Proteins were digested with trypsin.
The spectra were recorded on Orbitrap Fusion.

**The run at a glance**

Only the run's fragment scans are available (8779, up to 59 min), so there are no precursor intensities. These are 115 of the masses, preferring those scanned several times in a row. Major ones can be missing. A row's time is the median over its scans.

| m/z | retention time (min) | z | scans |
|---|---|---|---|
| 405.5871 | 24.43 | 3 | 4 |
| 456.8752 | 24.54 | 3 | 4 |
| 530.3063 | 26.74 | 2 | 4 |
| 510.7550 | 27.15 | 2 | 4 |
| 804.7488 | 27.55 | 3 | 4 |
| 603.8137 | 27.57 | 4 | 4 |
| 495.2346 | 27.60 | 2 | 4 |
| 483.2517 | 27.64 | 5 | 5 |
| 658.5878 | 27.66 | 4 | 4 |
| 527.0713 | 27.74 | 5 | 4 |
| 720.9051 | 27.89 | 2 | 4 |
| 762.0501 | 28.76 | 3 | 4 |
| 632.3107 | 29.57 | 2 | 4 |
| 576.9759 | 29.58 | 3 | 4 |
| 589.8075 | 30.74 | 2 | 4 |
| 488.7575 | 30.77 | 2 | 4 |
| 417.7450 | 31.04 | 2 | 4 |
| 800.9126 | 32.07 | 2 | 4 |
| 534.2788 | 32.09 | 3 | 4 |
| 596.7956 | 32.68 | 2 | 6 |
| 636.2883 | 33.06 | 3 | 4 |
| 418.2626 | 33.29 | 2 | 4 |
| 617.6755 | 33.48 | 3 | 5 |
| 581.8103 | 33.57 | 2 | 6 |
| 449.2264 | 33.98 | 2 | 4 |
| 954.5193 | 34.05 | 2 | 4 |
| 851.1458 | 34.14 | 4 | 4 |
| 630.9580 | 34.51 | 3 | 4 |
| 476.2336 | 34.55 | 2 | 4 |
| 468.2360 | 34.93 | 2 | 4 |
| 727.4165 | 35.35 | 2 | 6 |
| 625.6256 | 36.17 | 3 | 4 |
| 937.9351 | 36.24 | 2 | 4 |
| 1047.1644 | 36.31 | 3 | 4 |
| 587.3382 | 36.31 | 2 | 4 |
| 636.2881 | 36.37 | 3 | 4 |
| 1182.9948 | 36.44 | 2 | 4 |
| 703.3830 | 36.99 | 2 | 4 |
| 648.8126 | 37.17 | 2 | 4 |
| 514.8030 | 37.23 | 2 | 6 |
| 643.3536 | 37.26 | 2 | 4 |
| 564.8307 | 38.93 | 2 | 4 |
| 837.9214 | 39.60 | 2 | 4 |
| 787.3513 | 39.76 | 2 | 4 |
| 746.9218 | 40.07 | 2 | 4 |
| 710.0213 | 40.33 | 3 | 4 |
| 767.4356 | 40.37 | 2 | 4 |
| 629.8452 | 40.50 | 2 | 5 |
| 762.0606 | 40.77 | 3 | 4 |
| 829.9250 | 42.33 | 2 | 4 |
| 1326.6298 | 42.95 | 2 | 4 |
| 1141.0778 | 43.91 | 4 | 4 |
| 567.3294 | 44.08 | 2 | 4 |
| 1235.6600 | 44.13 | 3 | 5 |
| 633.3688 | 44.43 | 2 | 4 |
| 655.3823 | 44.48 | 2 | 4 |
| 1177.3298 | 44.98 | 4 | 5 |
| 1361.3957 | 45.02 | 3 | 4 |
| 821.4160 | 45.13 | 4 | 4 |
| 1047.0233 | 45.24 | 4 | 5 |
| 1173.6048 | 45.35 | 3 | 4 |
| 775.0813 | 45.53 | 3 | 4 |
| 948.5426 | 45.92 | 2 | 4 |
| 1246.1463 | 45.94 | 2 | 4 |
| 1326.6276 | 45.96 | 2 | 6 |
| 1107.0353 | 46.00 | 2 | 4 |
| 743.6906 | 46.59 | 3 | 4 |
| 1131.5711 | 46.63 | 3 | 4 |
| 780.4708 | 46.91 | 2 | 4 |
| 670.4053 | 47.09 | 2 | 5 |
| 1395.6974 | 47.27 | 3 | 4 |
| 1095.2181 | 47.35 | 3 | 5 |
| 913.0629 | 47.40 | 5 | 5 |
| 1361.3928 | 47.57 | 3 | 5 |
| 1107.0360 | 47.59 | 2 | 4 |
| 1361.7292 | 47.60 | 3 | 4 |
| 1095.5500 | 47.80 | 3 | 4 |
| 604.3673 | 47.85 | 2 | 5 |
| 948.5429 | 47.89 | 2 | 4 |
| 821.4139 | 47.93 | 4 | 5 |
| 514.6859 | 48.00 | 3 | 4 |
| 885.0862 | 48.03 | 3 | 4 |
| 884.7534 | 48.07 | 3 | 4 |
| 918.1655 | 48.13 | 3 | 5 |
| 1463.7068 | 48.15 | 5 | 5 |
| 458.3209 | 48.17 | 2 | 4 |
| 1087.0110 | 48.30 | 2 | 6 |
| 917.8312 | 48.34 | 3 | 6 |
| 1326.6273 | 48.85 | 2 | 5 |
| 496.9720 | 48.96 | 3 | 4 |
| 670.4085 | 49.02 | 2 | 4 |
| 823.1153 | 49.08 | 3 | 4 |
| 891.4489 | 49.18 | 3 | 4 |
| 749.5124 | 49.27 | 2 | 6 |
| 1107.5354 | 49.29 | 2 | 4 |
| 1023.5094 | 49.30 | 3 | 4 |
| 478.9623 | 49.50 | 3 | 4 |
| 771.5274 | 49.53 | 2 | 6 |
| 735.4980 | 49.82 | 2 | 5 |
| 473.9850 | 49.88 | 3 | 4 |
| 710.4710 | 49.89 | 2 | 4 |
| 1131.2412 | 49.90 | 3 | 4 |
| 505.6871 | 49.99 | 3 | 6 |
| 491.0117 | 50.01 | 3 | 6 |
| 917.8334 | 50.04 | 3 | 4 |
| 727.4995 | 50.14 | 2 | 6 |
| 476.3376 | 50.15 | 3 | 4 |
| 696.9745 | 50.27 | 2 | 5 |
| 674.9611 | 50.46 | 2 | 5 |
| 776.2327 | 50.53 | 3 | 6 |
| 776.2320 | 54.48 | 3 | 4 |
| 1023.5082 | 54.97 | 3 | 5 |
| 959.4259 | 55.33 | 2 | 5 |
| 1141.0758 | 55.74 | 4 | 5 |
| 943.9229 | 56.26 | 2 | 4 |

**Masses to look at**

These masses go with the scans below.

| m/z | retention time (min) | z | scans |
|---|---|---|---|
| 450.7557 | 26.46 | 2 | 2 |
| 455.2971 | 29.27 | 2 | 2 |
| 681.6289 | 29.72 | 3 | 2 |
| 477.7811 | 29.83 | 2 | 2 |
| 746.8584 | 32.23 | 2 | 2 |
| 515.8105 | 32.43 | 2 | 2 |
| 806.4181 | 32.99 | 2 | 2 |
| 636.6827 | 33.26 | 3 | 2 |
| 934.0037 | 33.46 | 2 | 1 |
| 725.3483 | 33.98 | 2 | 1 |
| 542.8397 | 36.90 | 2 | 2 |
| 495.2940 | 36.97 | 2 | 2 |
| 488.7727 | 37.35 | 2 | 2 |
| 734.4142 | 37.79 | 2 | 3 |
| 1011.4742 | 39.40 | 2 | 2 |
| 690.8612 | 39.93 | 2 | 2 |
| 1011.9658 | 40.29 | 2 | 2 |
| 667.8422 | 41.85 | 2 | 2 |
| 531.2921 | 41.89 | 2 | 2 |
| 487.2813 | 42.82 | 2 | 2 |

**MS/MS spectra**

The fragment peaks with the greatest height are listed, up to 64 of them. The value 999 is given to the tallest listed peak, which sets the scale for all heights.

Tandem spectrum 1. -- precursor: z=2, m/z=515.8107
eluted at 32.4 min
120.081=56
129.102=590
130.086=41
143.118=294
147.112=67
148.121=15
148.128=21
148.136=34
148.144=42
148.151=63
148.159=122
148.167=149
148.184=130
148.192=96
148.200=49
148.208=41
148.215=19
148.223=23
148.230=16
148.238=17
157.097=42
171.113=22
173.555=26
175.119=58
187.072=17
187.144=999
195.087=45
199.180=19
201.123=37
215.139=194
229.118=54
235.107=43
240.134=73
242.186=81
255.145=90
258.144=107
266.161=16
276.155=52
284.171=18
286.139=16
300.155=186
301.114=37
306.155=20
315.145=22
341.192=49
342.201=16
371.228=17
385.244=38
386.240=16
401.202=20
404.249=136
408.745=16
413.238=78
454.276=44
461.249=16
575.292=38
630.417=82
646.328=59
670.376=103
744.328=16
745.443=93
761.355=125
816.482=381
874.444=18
Fragment annotation: 147.112 is y1 +K; 276.155 is y2 +E; 404.249 is y3 +K; 630.417 is y5 +II; 745.443 is y6 +D; 816.482 is y7 +A; 408.745 is y7(2+); 215.139 is b2 +TL; 401.202 is b4 +AD; 129.102 is y1-H2O; 130.086 is y1-NH3; 258.144 is y2-H2O; 386.240 is y3-H2O; 187.144 is a2; 300.155 is LAD internal; 342.201 is DII internal; 371.228 is IKE internal; 413.238 is LADI internal
Candidate peptides: {"TLADIIKEK": 0.99}

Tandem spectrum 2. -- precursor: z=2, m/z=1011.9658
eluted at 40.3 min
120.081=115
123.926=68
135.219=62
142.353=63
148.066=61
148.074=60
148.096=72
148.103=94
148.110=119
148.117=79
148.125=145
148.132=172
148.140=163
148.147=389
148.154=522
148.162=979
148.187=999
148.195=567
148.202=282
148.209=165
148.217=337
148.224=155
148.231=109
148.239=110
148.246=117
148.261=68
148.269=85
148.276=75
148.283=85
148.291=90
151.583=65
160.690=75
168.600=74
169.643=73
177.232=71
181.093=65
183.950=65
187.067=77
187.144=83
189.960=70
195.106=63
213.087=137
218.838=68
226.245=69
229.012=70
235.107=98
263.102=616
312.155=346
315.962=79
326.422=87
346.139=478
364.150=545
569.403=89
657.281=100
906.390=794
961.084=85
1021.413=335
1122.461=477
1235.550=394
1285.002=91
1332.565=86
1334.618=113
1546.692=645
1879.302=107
Fragment annotation: 906.390 is y10; 1021.413 is y11 +N(deam); 1122.461 is y12 +T; 1235.550 is y13 +L; 1334.618 is y14 +V; 1546.692 is y16 +PD; 263.102 is b2 +FD; 364.150 is b3 +T; 346.139 is b3-H2O; 235.107 is a2; 312.155 is PDV internal; 120.081 is immonium F
Candidate peptides: {"FDTIPDVLTN(deam)GGGETEGGSR": 0.90}

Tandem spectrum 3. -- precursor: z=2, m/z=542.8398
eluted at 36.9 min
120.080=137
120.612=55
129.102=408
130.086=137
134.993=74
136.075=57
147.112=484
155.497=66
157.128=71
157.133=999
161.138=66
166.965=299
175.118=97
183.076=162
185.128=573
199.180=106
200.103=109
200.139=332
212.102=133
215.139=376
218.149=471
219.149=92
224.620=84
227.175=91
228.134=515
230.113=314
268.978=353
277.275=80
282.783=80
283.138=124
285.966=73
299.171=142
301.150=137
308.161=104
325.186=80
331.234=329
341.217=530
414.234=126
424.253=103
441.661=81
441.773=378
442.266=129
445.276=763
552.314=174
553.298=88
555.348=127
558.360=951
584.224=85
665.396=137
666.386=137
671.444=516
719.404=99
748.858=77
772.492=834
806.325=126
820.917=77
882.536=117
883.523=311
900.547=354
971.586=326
Fragment annotation: 175.118 is y1 +R; 558.360 is y4 +ARR; 671.444 is y5 +I; 772.492 is y6 +T; 900.547 is y7 +Q; 971.586 is y8 +A; 185.128 is b2 +LA; 414.234 is b4 +QT; 882.536 is y7-H2O; 883.523 is y7-NH3; 441.773 is y7-H2O(2+); 442.266 is y7-NH3(2+); 157.133 is a2; 283.138 is AQT-H2O internal; 301.150 is AQT internal
Candidate peptides: {"LAQTIARRR": 0.85, "another sequence or form": 0.15}

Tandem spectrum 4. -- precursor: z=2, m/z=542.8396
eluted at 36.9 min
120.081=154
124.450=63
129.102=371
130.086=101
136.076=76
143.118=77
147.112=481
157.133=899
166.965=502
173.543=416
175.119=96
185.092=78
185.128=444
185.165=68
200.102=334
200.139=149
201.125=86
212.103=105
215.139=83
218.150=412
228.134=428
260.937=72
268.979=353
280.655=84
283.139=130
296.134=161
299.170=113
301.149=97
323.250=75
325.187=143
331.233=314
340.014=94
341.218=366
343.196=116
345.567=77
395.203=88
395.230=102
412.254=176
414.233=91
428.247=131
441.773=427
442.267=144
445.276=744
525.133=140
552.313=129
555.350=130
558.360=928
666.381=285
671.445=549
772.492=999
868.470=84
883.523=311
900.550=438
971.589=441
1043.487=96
The same precursor as scan 3 and at about the same time. The peaks in common include scan 3's b2, b4, y1, y4, y5, y6, y7 and y8.
Fragment annotation: 175.119 is y1 +R; 558.360 is y4 +ARR; 671.445 is y5 +I; 772.492 is y6 +T; 900.550 is y7 +Q; 971.589 is y8 +A; 185.128 is b2 +LA; 414.233 is b4 +QT; 883.523 is y7-NH3; 441.773 is y7-H2O(2+); 442.267 is y7-NH3(2+); 157.133 is a2; 200.102 is AQ internal; 215.139 is TI internal; 283.139 is AQT-H2O internal; 301.149 is AQT internal; 325.187 is QTI-H2O internal; 343.196 is QTI internal
Candidate peptides: {"LAQTIARRR": 0.85, "another sequence or form": 0.15}

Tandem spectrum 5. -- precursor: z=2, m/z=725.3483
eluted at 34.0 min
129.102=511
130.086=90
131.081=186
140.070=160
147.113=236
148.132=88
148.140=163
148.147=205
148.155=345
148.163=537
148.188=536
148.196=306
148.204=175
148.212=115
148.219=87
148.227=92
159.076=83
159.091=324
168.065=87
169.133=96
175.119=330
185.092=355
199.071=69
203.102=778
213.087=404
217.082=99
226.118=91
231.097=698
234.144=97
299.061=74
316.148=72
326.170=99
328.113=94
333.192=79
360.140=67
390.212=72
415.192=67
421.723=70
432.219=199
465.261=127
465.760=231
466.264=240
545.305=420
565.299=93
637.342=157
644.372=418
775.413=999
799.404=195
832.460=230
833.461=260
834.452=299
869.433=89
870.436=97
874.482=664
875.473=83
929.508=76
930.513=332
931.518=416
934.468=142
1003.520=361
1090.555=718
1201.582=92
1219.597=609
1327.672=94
Fragment annotation: 175.119 is y1 +R; 432.219 is y3 +QE; 545.305 is y4 +L; 644.372 is y5 +V; 775.413 is y6 +M; 874.482 is y7 +V; 1003.520 is y8 +E; 1090.555 is y9 +S; 1219.597 is y10 +E; 231.097 is b2 +TE; 360.140 is b3 +E; 415.192 is y3-NH3; 1201.582 is y10-H2O; 213.087 is b2-H2O; 203.102 is a2; 199.071 is ES-H2O internal; 217.082 is ES internal; 316.148 is SEV internal
Candidate peptides: {"TEESEVMVLQER": 0.99}

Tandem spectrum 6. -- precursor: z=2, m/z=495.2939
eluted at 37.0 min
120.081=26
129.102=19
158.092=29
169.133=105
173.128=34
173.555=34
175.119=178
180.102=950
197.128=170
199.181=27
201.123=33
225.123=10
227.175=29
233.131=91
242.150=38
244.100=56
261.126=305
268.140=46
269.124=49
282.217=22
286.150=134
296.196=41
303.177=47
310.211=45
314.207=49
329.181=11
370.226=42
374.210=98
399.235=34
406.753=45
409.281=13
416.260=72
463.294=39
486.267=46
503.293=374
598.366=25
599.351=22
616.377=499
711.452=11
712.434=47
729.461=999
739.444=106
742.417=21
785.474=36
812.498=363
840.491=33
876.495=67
Fragment annotation: 175.119 is y1 +R; 303.177 is y2 +Q; 416.260 is y3 +L; 503.293 is y4 +S; 616.377 is y5 +L; 729.461 is y6 +L; 876.495 is y7 +M(ox); 261.126 is b2 +IM(ox); 374.210 is b3 +L; 158.092 is y1-NH3; 286.150 is y2-NH3; 399.235 is y3-NH3; 486.267 is y4-NH3; 598.366 is y5-H2O; 599.351 is y5-NH3; 711.452 is y6-H2O; 712.434 is y6-NH3; 812.498 is y7-CH4SO; 197.128 is b2-CH4SO; 310.211 is b3-CH4SO; 233.131 is a2; 463.294 is precursor-CH4SO(2+); 173.128 is LS-CO internal; 199.181 is LL-CO internal; 201.123 is LS internal; 227.175 is LL internal; 242.150 is LQ internal; 296.196 is LLS-H2O internal; 314.207 is LLS internal; 329.181 is SLQ internal
Candidate peptides: {"IM(ox)LLSLQR": 0.99}

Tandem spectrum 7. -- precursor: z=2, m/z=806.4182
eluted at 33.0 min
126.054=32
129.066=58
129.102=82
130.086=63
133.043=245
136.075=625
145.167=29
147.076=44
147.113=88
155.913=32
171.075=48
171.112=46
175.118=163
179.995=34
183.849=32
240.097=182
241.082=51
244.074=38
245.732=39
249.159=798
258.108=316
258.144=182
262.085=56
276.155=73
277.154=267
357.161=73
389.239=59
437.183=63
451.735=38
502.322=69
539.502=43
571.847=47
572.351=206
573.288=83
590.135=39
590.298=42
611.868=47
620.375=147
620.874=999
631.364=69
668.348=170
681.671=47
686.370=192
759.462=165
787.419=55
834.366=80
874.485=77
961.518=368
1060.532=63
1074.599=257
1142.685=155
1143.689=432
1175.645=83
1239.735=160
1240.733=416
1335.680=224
Fragment annotation: 147.113 is y1 +K; 276.155 is y2 +E; 389.239 is y3 +L; 502.322 is y4 +L; 631.364 is y5 +E; 759.462 is y6 +K; 874.485 is y7 +D; 961.518 is y8 +S; 1074.599 is y9 +I; 1175.645 is y10 +T; 1335.680 is y11 +C(cam); 668.348 is y11(2+); 277.154 is b2 +YI; 437.183 is b3 +C(cam); 129.102 is y1-H2O; 130.086 is y1-NH3; 258.144 is y2-H2O; 249.159 is a2; 244.074 is C(cam)T-H2O internal; 262.085 is C(cam)T internal; 133.043 is immonium C(cam); 136.075 is immonium Y
Candidate peptides: {"YIC(cam)TISDKELLEK": 0.99}

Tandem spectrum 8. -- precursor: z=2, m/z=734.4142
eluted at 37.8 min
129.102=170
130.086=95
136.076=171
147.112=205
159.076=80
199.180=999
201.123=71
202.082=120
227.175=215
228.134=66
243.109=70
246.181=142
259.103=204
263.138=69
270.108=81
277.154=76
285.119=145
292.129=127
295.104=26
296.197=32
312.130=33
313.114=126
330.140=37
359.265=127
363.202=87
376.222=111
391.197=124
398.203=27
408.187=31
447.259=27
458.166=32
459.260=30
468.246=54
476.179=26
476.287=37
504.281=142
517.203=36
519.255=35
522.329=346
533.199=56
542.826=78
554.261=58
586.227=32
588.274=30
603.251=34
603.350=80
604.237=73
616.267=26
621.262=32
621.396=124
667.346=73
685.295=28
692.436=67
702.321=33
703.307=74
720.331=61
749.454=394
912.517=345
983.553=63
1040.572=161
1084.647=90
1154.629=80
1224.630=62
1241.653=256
Fragment annotation: 147.112 is y1 +K; 246.181 is y2 +V; 359.265 is y3 +L; 522.329 is y4 +Y; 621.396 is y5 +V; 692.436 is y6 +A; 749.454 is y7 +G; 912.517 is y8 +Y; 983.553 is y9 +A; 1040.572 is y10 +G; 1154.629 is y11 +N; 1241.653 is y12 +S; 227.175 is b2 +LI; 129.102 is y1-H2O; 130.086 is y1-NH3; 1224.630 is y12-NH3; 296.197 is b3-H2O; 468.246 is b5-NH3; 199.180 is a2; 201.123 is IS internal; 202.082 is SN internal; 228.134 is GAV internal; 243.109 is NGA internal; 259.103 is SNG internal; 263.138 is VY internal; 277.154 is YL internal; 292.129 is GAY internal; 330.140 is SNGA internal; 376.222 is VYL internal; 391.197 is YGAV internal; 447.259 is AVYL internal; 136.076 is immonium Y
Candidate peptides: {"LISNGAYGAVYLVK": 0.99}

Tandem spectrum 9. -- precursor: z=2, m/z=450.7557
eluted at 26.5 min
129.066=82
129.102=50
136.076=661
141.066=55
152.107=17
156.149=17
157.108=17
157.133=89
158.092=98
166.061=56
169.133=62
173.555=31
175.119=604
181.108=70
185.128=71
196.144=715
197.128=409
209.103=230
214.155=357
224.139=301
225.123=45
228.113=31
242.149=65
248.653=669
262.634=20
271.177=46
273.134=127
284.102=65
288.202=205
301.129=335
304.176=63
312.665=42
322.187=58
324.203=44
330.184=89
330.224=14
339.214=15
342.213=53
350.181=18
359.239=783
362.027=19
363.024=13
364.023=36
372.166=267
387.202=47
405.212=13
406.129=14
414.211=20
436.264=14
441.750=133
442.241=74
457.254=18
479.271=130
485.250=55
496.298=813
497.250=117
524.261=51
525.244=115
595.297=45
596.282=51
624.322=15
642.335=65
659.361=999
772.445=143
Fragment annotation: 175.119 is y1 +R; 288.202 is y2 +I; 359.239 is y3 +A; 496.298 is y4 +H; 248.653 is y4(2+); 659.361 is y5 +Y; 330.184 is y5(2+); 772.445 is y6 +L; 242.149 is b2 +QL; 405.212 is b3 +Y; 157.108 is y1-H2O; 158.092 is y1-NH3; 271.177 is y2-NH3; 342.213 is y3-NH3; 479.271 is y4-NH3; 642.335 is y5-NH3; 224.139 is b2-H2O; 225.123 is b2-NH3; 387.202 is b3-H2O; 524.261 is b4-H2O; 525.244 is b4-NH3; 262.634 is b4-H2O(2+); 595.297 is b5-H2O; 596.282 is b5-NH3; 214.155 is a2; 441.750 is precursor-H2O(2+); 442.241 is precursor-NH3(2+); 157.133 is AI-CO internal; 181.108 is HA-CO internal; 185.128 is AI internal; 209.103 is HA internal; 273.134 is YH-CO internal; 301.129 is YH internal; 322.187 is HAI internal; 372.166 is YHA internal; 414.211 is LYH internal; 485.250 is LYHA internal; 136.076 is immonium Y
Candidate peptides: {"QLYHAIR": 0.99}

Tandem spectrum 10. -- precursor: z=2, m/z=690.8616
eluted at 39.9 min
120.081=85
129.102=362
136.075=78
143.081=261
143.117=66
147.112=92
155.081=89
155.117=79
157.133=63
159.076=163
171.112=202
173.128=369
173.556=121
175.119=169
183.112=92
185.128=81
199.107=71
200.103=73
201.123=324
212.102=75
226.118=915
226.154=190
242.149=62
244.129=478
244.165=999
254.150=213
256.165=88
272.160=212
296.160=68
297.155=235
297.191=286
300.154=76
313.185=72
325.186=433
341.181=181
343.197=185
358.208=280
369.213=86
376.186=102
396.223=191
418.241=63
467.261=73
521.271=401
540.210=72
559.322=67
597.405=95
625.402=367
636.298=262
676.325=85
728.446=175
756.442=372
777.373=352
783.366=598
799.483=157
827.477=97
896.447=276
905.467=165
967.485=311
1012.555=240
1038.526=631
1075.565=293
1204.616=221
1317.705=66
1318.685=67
Fragment annotation: 147.112 is y1 +K; 244.165 is y2 +P; 358.208 is y3 +N; 521.271 is y4 +Y; 636.298 is y5 +D; 783.366 is y6 +F; 896.447 is y7 +L; 967.485 is y8 +A; 1038.526 is y9 +A; 143.081 is b2 +AA; 244.129 is b3 +T; 343.197 is b4 +V; 129.102 is y1-H2O; 226.154 is y2-H2O; 341.181 is y3-NH3; 226.118 is b3-H2O; 325.186 is b4-H2O; 396.223 is b5-H2O; 467.261 is b6-H2O; 143.117 is VA-CO internal; 157.133 is AL-CO internal; 171.112 is VA internal; 173.128 is TV-CO internal; 183.112 is TV-H2O internal; 185.128 is AL internal; 201.123 is TV internal; 212.102 is NP internal; 242.149 is VAA internal; 254.150 is ATV-H2O internal; 256.165 is AAL internal; 272.160 is ATV internal; 376.186 is LFD internal; 540.210 is FDYN internal; 120.081 is immonium F; 136.075 is immonium Y
Candidate peptides: {"AATVAALFDYNPK": 0.99}

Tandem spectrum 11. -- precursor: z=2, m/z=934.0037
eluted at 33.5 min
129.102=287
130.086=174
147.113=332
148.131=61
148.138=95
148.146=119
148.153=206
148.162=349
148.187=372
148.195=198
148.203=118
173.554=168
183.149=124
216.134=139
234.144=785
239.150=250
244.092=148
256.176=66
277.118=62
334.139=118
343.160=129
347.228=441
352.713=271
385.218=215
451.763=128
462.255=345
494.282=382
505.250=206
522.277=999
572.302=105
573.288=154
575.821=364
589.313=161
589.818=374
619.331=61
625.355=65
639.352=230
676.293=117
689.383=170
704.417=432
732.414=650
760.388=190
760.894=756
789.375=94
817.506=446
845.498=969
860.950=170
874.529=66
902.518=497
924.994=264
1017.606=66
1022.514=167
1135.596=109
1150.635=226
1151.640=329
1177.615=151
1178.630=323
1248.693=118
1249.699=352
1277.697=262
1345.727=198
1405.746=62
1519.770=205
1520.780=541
Fragment annotation: 147.113 is y1 +K; 234.144 is y2 +S; 347.228 is y3 +L; 462.255 is y4 +D; 689.383 is y6 +VQ; 1022.514 is y9 +GP(ox)Y; 1135.596 is y10 +L; 1345.727 is y12 +PI; 256.176 is b2 +VR; 385.218 is b3 +E; 522.277 is b4 +H; 619.331 is b5 +P; 732.414 is b6 +I; 845.498 is b7 +L; 902.518 is b8 +G; 451.763 is b8(2+); 1178.630 is b10 +P(ox)Y; 589.818 is b10(2+); 1277.697 is b11 +V; 639.352 is b11(2+); 1405.746 is b12 +Q; 1520.780 is b13 +D; 760.894 is b13(2+); 860.950 is b15(2+) +LS; 129.102 is y1-H2O; 130.086 is y1-NH3; 216.134 is y2-H2O; 572.302 is y5-H2O; 573.288 is y5-NH3; 239.150 is b2-NH3; 505.250 is b4-NH3; 494.282 is a4; 704.417 is a6; 817.506 is a7; 874.529 is a8; 1150.635 is a10; 1249.699 is a11; 924.994 is precursor-H2O(2+); 244.092 is QD internal; 277.118 is P(ox)Y internal; 334.139 is GP(ox)Y internal; 343.160 is VQD internal
Candidate peptides: {"VREHPILGP(ox)YVQDLSK": 0.75, "another sequence or form": 0.25}

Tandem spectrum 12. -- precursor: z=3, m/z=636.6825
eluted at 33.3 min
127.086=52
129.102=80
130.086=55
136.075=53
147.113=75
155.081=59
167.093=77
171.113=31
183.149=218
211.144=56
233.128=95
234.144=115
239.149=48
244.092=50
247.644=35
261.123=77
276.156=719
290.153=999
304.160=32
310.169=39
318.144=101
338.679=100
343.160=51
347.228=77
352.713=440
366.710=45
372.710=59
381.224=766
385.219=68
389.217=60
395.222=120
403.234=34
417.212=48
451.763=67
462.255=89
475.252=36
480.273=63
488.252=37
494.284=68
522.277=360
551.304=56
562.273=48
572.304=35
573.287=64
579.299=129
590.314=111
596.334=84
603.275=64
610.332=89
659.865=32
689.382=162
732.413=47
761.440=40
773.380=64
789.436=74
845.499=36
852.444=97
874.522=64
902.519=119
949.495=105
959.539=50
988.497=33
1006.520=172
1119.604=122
Fragment annotation: 147.113 is y1 +K; 234.144 is y2 +S; 347.228 is y3 +L; 462.255 is y4 +D; 590.314 is y5 +Q; 689.382 is y6 +V; 852.444 is y7 +Y; 949.495 is y8 +P; 475.252 is y8(2+); 1006.520 is y9 +G; 1119.604 is y10 +L; 385.219 is b3 +VRE; 579.299 is b4 +H(cam); 290.153 is b4(2+); 338.679 is b5(2+) +P; 789.436 is b6 +I; 395.222 is b6(2+); 902.519 is b7 +L; 451.763 is b7(2+); 959.539 is b8 +G; 480.273 is b8(2+); 610.332 is b10(2+) +PY; 659.865 is b11(2+) +V; 129.102 is y1-H2O; 130.086 is y1-NH3; 572.304 is y5-H2O; 573.287 is y5-NH3; 551.304 is y10-H2O(2+); 239.149 is b2-NH3; 562.273 is b4-NH3; 761.440 is a6; 874.522 is a7; 127.086 is GP-CO internal; 155.081 is GP internal; 171.113 is LG internal; 183.149 is PI-CO internal; 211.144 is PI internal; 233.128 is PY-CO internal; 244.092 is QD internal; 261.123 is PY internal; 318.144 is GPY internal; 343.160 is VQD internal; 417.212 is GPYV internal; 488.252 is PYVQ internal; 603.275 is PYVQD internal; 136.075 is immonium Y
Candidate peptides: {"VREH(cam)PILGPYVQDLSK": 0.85, "another sequence or form": 0.15}

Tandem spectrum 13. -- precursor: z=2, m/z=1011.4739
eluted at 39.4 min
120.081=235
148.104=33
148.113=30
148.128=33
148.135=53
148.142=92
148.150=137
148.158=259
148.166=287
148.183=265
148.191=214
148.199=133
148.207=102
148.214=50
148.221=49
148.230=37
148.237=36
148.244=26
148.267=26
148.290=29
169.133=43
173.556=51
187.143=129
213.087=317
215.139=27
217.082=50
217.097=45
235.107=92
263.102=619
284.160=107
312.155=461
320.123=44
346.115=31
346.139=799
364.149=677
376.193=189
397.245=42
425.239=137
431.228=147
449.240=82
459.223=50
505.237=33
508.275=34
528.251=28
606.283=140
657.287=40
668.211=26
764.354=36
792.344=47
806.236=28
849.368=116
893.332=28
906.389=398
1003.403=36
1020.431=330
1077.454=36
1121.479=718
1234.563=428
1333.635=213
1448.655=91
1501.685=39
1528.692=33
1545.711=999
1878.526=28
Against scan 2, the neutral mass is about 0.98 Da lighter. Recurring here: scan 2's b2, b3 and y10. Shifted by that mass: that scan's y11 to 1020.431, y12 to 1121.479, y13 to 1234.563, y14 to 1333.635, y16 to 1545.711.
Fragment annotation: 376.193 is y4; 505.237 is y5 +E; 606.283 is y6 +T; 792.344 is y8 +GE; 849.368 is y9 +G; 906.389 is y10 +G; 1020.431 is y11 +N; 1121.479 is y12 +T; 1234.563 is y13 +L; 1333.635 is y14 +V; 1448.655 is y15 +D; 1545.711 is y16 +P; 263.102 is b2 +FD; 364.149 is b3 +T; 1003.403 is y11-NH3; 1528.692 is y16-NH3; 764.354 is y16-H2O(2+); 346.139 is b3-H2O; 459.223 is b4-H2O; 235.107 is a2; 187.143 is TI-CO internal; 213.087 is PD internal; 215.139 is TI internal; 217.082 is DT internal; 312.155 is PDV internal; 425.239 is IPDV internal; 120.081 is immonium F
Candidate peptides: {"FDTIPDVLTNGGGETEGGSR": 0.99}

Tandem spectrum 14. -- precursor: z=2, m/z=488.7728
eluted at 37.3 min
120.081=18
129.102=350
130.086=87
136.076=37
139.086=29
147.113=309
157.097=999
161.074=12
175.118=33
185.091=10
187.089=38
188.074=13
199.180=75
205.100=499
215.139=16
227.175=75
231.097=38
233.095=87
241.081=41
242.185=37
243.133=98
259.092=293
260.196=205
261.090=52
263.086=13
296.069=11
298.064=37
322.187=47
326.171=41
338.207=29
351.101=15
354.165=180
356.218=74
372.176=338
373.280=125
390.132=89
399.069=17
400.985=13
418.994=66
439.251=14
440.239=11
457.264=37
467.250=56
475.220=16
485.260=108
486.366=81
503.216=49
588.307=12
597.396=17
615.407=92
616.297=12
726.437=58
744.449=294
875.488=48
Fragment annotation: 147.113 is y1 +K; 260.196 is y2 +L; 373.280 is y3 +L; 486.366 is y4 +L; 615.407 is y5 +E; 744.449 is y6 +E; 875.488 is y7 +M; 233.095 is b2 +TM; 129.102 is y1-H2O; 130.086 is y1-NH3; 242.185 is y2-H2O; 597.396 is y5-H2O; 726.437 is y6-H2O; 205.100 is a2; 338.207 is ELL-H2O internal; 354.165 is EEL-H2O internal; 356.218 is ELL internal; 372.176 is EEL internal; 390.132 is MEE internal; 485.260 is EELL internal; 503.216 is MEEL internal
Candidate peptides: {"TMEELLLK": 0.99}

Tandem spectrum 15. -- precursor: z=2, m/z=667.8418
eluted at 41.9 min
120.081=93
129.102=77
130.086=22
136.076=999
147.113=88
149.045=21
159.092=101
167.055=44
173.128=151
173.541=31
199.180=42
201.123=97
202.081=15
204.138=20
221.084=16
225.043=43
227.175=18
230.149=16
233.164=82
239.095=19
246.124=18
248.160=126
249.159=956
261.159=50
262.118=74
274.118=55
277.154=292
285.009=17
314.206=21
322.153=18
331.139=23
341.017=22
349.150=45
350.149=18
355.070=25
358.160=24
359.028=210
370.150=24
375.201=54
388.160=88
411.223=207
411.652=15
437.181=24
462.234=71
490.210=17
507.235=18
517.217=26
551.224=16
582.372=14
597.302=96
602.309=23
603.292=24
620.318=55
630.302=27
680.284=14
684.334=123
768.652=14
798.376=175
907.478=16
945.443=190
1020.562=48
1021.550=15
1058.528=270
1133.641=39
Fragment annotation: 147.113 is y1 +K; 248.160 is y2 +T; 411.223 is y3 +Y; 597.302 is y4 +W; 684.334 is y5 +S; 798.376 is y6 +N; 945.443 is y7 +F; 1058.528 is y8 +L; 277.154 is b2 +YI; 129.102 is y1-H2O; 130.086 is y1-NH3; 230.149 is y2-H2O; 249.159 is a2; 199.180 is IL-CO internal; 202.081 is NS internal; 227.175 is IL internal; 233.164 is LF-CO internal; 246.124 is SW-CO internal; 261.159 is LF internal; 262.118 is FN internal; 274.118 is SW internal; 322.153 is WY-CO internal; 331.139 is FNS-H2O internal; 349.150 is FNS internal; 350.149 is WY internal; 370.150 is NSW-H2O internal; 375.201 is LFN internal; 388.160 is NSW internal; 437.181 is SWY internal; 462.234 is LFNS internal; 551.224 is NSWY internal; 120.081 is immonium F; 136.076 is immonium Y; 159.092 is immonium W
Candidate peptides: {"YILFNSWYTK": 0.99}

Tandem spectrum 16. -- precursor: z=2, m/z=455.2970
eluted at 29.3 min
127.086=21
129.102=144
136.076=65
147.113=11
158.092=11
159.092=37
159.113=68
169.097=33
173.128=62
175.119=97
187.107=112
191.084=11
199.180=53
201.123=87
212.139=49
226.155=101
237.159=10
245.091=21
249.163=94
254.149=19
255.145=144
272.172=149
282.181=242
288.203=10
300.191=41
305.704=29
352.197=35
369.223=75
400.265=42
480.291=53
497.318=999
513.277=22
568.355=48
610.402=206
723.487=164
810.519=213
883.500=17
Fragment annotation: 175.119 is y1 +R; 272.172 is y2 +P; 400.265 is y3 +K; 497.318 is y4 +P; 249.163 is y4(2+); 610.402 is y5 +L; 305.704 is y5(2+); 723.487 is y6 +L; 810.519 is y7 +S; 187.107 is b2 +VS; 300.191 is b3 +L; 158.092 is y1-NH3; 255.145 is y2-NH3; 480.291 is y4-NH3; 169.097 is b2-H2O; 282.181 is b3-H2O; 159.113 is a2; 173.128 is SL-CO internal; 201.123 is SL internal; 226.155 is PK internal
Candidate peptides: {"VSLLPKPR": 0.99}

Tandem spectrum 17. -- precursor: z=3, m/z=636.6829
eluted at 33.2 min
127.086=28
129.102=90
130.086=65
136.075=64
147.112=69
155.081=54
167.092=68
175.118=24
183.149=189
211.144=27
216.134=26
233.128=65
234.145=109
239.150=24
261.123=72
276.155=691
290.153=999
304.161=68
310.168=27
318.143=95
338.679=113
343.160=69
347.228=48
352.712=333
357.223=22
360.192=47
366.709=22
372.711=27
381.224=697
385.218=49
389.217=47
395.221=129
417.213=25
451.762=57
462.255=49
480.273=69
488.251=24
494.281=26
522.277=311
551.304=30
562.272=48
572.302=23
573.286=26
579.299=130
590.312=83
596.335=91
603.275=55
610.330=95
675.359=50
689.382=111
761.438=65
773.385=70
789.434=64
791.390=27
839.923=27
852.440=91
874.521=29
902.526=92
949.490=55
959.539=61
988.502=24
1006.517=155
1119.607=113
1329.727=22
Same precursor as scan 12 and at about the same time. The peaks in common include that scan's y3, y4, y5, y6, y7, y8, y9 and y10.
Fragment annotation: 147.112 is y1 +K; 234.145 is y2 +S; 347.228 is y3 +L; 462.255 is y4 +D; 590.312 is y5 +Q; 689.382 is y6 +V; 852.440 is y7 +Y; 949.490 is y8 +P; 1006.517 is y9 +G; 1119.607 is y10 +L; 1329.727 is y12 +PI; 385.218 is b3 +VRE; 579.299 is b4 +H(cam); 290.153 is b4(2+); 338.679 is b5(2+) +P; 789.434 is b6 +I; 395.221 is b6(2+); 902.526 is b7 +L; 451.762 is b7(2+); 959.539 is b8 +G; 480.273 is b8(2+); 610.330 is b10(2+) +PY; 129.102 is y1-H2O; 130.086 is y1-NH3; 216.134 is y2-H2O; 572.302 is y5-H2O; 573.286 is y5-NH3; 988.502 is y9-H2O; 551.304 is y10-H2O(2+); 239.150 is b2-NH3; 562.272 is b4-NH3; 357.223 is a3; 761.438 is a6; 874.521 is a7; 127.086 is GP-CO internal; 155.081 is GP internal; 183.149 is PI-CO internal; 211.144 is PI internal; 233.128 is PY-CO internal; 261.123 is PY internal; 318.143 is GPY internal; 343.160 is VQD internal; 360.192 is PYV internal; 417.213 is GPYV internal; 488.251 is PYVQ internal; 603.275 is PYVQD internal; 136.075 is immonium Y
Candidate peptides: {"VREH(cam)PILGPYVQDLSK": 0.85, "another sequence or form": 0.15}

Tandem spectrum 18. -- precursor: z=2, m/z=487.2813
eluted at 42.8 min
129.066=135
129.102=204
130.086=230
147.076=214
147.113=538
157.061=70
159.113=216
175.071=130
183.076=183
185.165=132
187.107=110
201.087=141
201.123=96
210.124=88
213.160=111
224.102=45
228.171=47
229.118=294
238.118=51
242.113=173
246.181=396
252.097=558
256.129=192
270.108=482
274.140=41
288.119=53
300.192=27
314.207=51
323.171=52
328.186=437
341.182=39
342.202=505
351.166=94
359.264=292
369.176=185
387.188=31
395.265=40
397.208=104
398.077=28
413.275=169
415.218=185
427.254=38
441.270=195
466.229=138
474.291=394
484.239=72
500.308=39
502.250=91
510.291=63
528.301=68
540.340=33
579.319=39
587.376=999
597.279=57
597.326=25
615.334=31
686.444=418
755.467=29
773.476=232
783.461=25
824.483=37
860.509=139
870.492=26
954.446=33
Fragment annotation: 147.113 is y1 +K; 246.181 is y2 +V; 359.264 is y3 +L; 474.291 is y4 +D; 587.376 is y5 +L; 686.444 is y6 +V; 773.476 is y7 +S; 860.509 is y8 +S; 201.087 is b2 +(ac)-AS; 288.119 is b3 +S; 387.188 is b4 +V; 129.102 is y1-H2O; 130.086 is y1-NH3; 228.171 is y2-H2O; 755.467 is y7-H2O; 183.076 is b2-H2O; 270.108 is b3-H2O; 369.176 is b4-H2O; 147.076 is SS-CO internal; 157.061 is SS-H2O internal; 159.113 is SV-CO internal; 175.071 is SS internal; 185.165 is VL-CO internal; 187.107 is SV internal; 201.123 is LD-CO internal; 213.160 is VL internal; 229.118 is LD internal; 256.129 is SSV-H2O internal; 274.140 is SSV internal; 300.192 is SVL internal; 328.186 is VLD internal; 342.202 is LDL internal; 415.218 is SVLD internal; 441.270 is VLDL internal
Candidate peptides: {"(ac)-ASSVLDLVK": 0.99}

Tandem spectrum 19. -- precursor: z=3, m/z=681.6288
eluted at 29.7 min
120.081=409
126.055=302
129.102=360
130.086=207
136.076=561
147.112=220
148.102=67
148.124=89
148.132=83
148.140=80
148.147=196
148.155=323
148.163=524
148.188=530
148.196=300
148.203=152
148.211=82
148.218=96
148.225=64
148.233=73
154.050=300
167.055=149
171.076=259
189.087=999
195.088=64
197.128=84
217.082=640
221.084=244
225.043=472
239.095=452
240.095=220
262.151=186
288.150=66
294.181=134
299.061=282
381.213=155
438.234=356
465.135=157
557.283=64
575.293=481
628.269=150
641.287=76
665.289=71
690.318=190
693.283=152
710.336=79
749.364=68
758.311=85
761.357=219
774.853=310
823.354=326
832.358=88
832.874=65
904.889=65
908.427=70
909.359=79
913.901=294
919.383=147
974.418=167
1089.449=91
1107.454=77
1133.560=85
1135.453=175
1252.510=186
Fragment annotation: none made
Candidate peptides: no confident match

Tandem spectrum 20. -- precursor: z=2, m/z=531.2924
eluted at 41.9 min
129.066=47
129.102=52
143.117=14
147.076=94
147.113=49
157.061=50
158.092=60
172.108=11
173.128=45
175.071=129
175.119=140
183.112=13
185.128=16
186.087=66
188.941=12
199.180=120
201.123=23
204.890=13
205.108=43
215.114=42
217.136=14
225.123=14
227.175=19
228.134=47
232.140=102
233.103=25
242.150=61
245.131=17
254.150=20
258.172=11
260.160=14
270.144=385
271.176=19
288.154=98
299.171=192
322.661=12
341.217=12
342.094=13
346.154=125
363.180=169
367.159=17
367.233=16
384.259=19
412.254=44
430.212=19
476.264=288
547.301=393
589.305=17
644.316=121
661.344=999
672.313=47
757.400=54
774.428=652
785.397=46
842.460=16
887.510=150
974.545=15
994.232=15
Fragment annotation: 175.119 is y1 +R; 232.140 is y2 +G; 363.180 is y3 +M; 476.264 is y4 +L; 547.301 is y5 +A; 661.344 is y6 +N; 774.428 is y7 +L; 887.510 is y8 +L; 974.545 is y9 +S; 175.071 is b2 +SS; 288.154 is b3 +L; 158.092 is y1-NH3; 215.114 is y2-NH3; 346.154 is y3-NH3; 644.316 is y6-NH3; 322.661 is y6-NH3(2+); 757.400 is y7-NH3; 157.061 is b2-H2O; 270.144 is b3-H2O; 147.076 is a2; 260.160 is a3; 173.128 is SL-CO internal; 183.112 is SL-H2O internal; 185.128 is AL internal; 186.087 is NA internal; 199.180 is LL-CO internal; 201.123 is SL internal; 217.136 is LM-CO internal; 227.175 is LL internal; 228.134 is LN internal; 245.131 is LM internal; 299.171 is LNA internal; 341.217 is LLN internal; 412.254 is LLNA internal; 430.212 is NALM internal
Candidate peptides: {"SSLLNALMGR": 0.99}

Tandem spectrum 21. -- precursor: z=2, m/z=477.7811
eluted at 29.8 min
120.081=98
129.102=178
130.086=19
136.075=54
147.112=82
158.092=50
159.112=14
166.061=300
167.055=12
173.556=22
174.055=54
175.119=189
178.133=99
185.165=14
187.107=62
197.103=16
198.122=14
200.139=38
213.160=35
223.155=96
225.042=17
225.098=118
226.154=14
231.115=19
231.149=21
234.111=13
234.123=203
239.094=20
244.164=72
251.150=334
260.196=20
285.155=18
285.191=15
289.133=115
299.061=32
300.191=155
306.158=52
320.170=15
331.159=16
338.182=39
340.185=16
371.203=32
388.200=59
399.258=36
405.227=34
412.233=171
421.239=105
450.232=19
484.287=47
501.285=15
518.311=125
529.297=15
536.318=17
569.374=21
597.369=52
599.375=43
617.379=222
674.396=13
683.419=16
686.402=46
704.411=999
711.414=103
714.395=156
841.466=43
Fragment annotation: 175.119 is y1 +R; 306.158 is y2 +M; 405.227 is y3 +V; 518.311 is y4 +L; 617.379 is y5 +V; 704.411 is y6 +S; 841.466 is y7 +H; 421.239 is y7(2+); 251.150 is b2 +IH; 338.182 is b3 +S; 158.092 is y1-NH3; 289.133 is y2-NH3; 388.200 is y3-NH3; 501.285 is y4-NH3; 686.402 is y6-H2O; 412.233 is y7-H2O(2+); 320.170 is b3-H2O; 223.155 is a2; 159.112 is SV-CO internal; 185.165 is VL-CO internal; 187.107 is SV internal; 197.103 is HS-CO internal; 213.160 is VL internal; 225.098 is HS internal; 231.115 is VM internal; 300.191 is SVL internal; 399.258 is SVLV internal
Candidate peptides: {"IHSVLVMR": 0.99}

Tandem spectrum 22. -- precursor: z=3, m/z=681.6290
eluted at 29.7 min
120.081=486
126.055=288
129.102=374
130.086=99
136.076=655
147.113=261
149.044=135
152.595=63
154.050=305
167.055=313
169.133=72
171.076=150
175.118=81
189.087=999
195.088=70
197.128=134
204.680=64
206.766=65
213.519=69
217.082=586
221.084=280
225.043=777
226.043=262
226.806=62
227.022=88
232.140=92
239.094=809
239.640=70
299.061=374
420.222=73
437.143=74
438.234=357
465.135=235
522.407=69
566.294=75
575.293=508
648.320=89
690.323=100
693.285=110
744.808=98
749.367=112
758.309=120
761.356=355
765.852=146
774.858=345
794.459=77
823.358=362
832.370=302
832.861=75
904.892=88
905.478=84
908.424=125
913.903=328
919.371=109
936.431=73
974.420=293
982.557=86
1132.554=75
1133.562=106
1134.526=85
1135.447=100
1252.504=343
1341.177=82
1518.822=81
Fragment annotation: none made
Candidate peptides: unidentified

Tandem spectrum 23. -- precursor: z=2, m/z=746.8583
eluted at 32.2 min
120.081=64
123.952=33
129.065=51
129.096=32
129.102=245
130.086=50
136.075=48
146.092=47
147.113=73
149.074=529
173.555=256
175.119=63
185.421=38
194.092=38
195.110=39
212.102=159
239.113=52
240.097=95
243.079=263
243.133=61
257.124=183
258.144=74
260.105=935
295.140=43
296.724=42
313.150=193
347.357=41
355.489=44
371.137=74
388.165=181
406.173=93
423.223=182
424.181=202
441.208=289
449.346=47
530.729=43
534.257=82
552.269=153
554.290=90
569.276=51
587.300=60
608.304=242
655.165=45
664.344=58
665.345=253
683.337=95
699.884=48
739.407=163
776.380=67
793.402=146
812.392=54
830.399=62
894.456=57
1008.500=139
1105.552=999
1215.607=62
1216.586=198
Fragment annotation: 147.113 is y1 +K; 423.223 is y3 +FE; 552.269 is y4 +E; 665.345 is y5 +L; 793.402 is y6 +Q; 894.456 is y7 +T; 1008.500 is y8 +N; 1105.552 is y9 +P; 260.105 is b2 +MQ; 388.165 is b3 +Q; 129.102 is y1-H2O; 130.086 is y1-NH3; 258.144 is y2-H2O; 534.257 is y4-H2O; 776.380 is y6-NH3; 1215.607 is y10-H2O; 1216.586 is y10-NH3; 608.304 is y10-H2O(2+); 243.079 is b2-NH3; 371.137 is b3-NH3; 212.102 is PN internal; 243.133 is LE internal; 257.124 is QQ internal; 295.140 is PNT-H2O internal; 313.150 is PNT internal; 441.208 is QPNT internal; 554.290 is PNTQL internal; 683.337 is PNTQLE internal; 120.081 is immonium F
Candidate peptides: {"MQQPNTQLEFEK": 0.99}

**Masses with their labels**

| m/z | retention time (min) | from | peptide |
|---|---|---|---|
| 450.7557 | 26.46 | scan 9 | QLYHAIR |
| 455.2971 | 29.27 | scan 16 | VSLLPKPR |
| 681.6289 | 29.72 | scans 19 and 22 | unlabelled |
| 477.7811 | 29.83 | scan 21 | IHSVLVMR |
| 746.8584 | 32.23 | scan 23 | MQQPNTQLEFEK |
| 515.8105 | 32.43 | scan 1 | TLADIIKEK |
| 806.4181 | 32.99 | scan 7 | YIC(cam)TISDKELLEK |
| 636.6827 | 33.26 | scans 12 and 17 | VREH(cam)PILGPYVQDLSK |
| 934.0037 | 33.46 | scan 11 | VREHPILGP(ox)YVQDLSK (uncertain) |
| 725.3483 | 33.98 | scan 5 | TEESEVMVLQER |
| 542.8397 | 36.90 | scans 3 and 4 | LAQTIARRR |
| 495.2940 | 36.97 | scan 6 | IM(ox)LLSLQR |
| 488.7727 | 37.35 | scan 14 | TMEELLLK |
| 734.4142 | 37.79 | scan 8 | LISNGAYGAVYLVK |
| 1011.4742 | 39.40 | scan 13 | FDTIPDVLTNGGGETEGGSR |
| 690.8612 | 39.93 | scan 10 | AATVAALFDYNPK |
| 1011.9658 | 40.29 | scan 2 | FDTIPDVLTN(deam)GGGETEGGSR |
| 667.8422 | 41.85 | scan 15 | YILFNSWYTK |
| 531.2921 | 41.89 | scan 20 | SSLLNALMGR |
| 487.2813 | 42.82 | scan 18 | (ac)-ASSVLDLVK |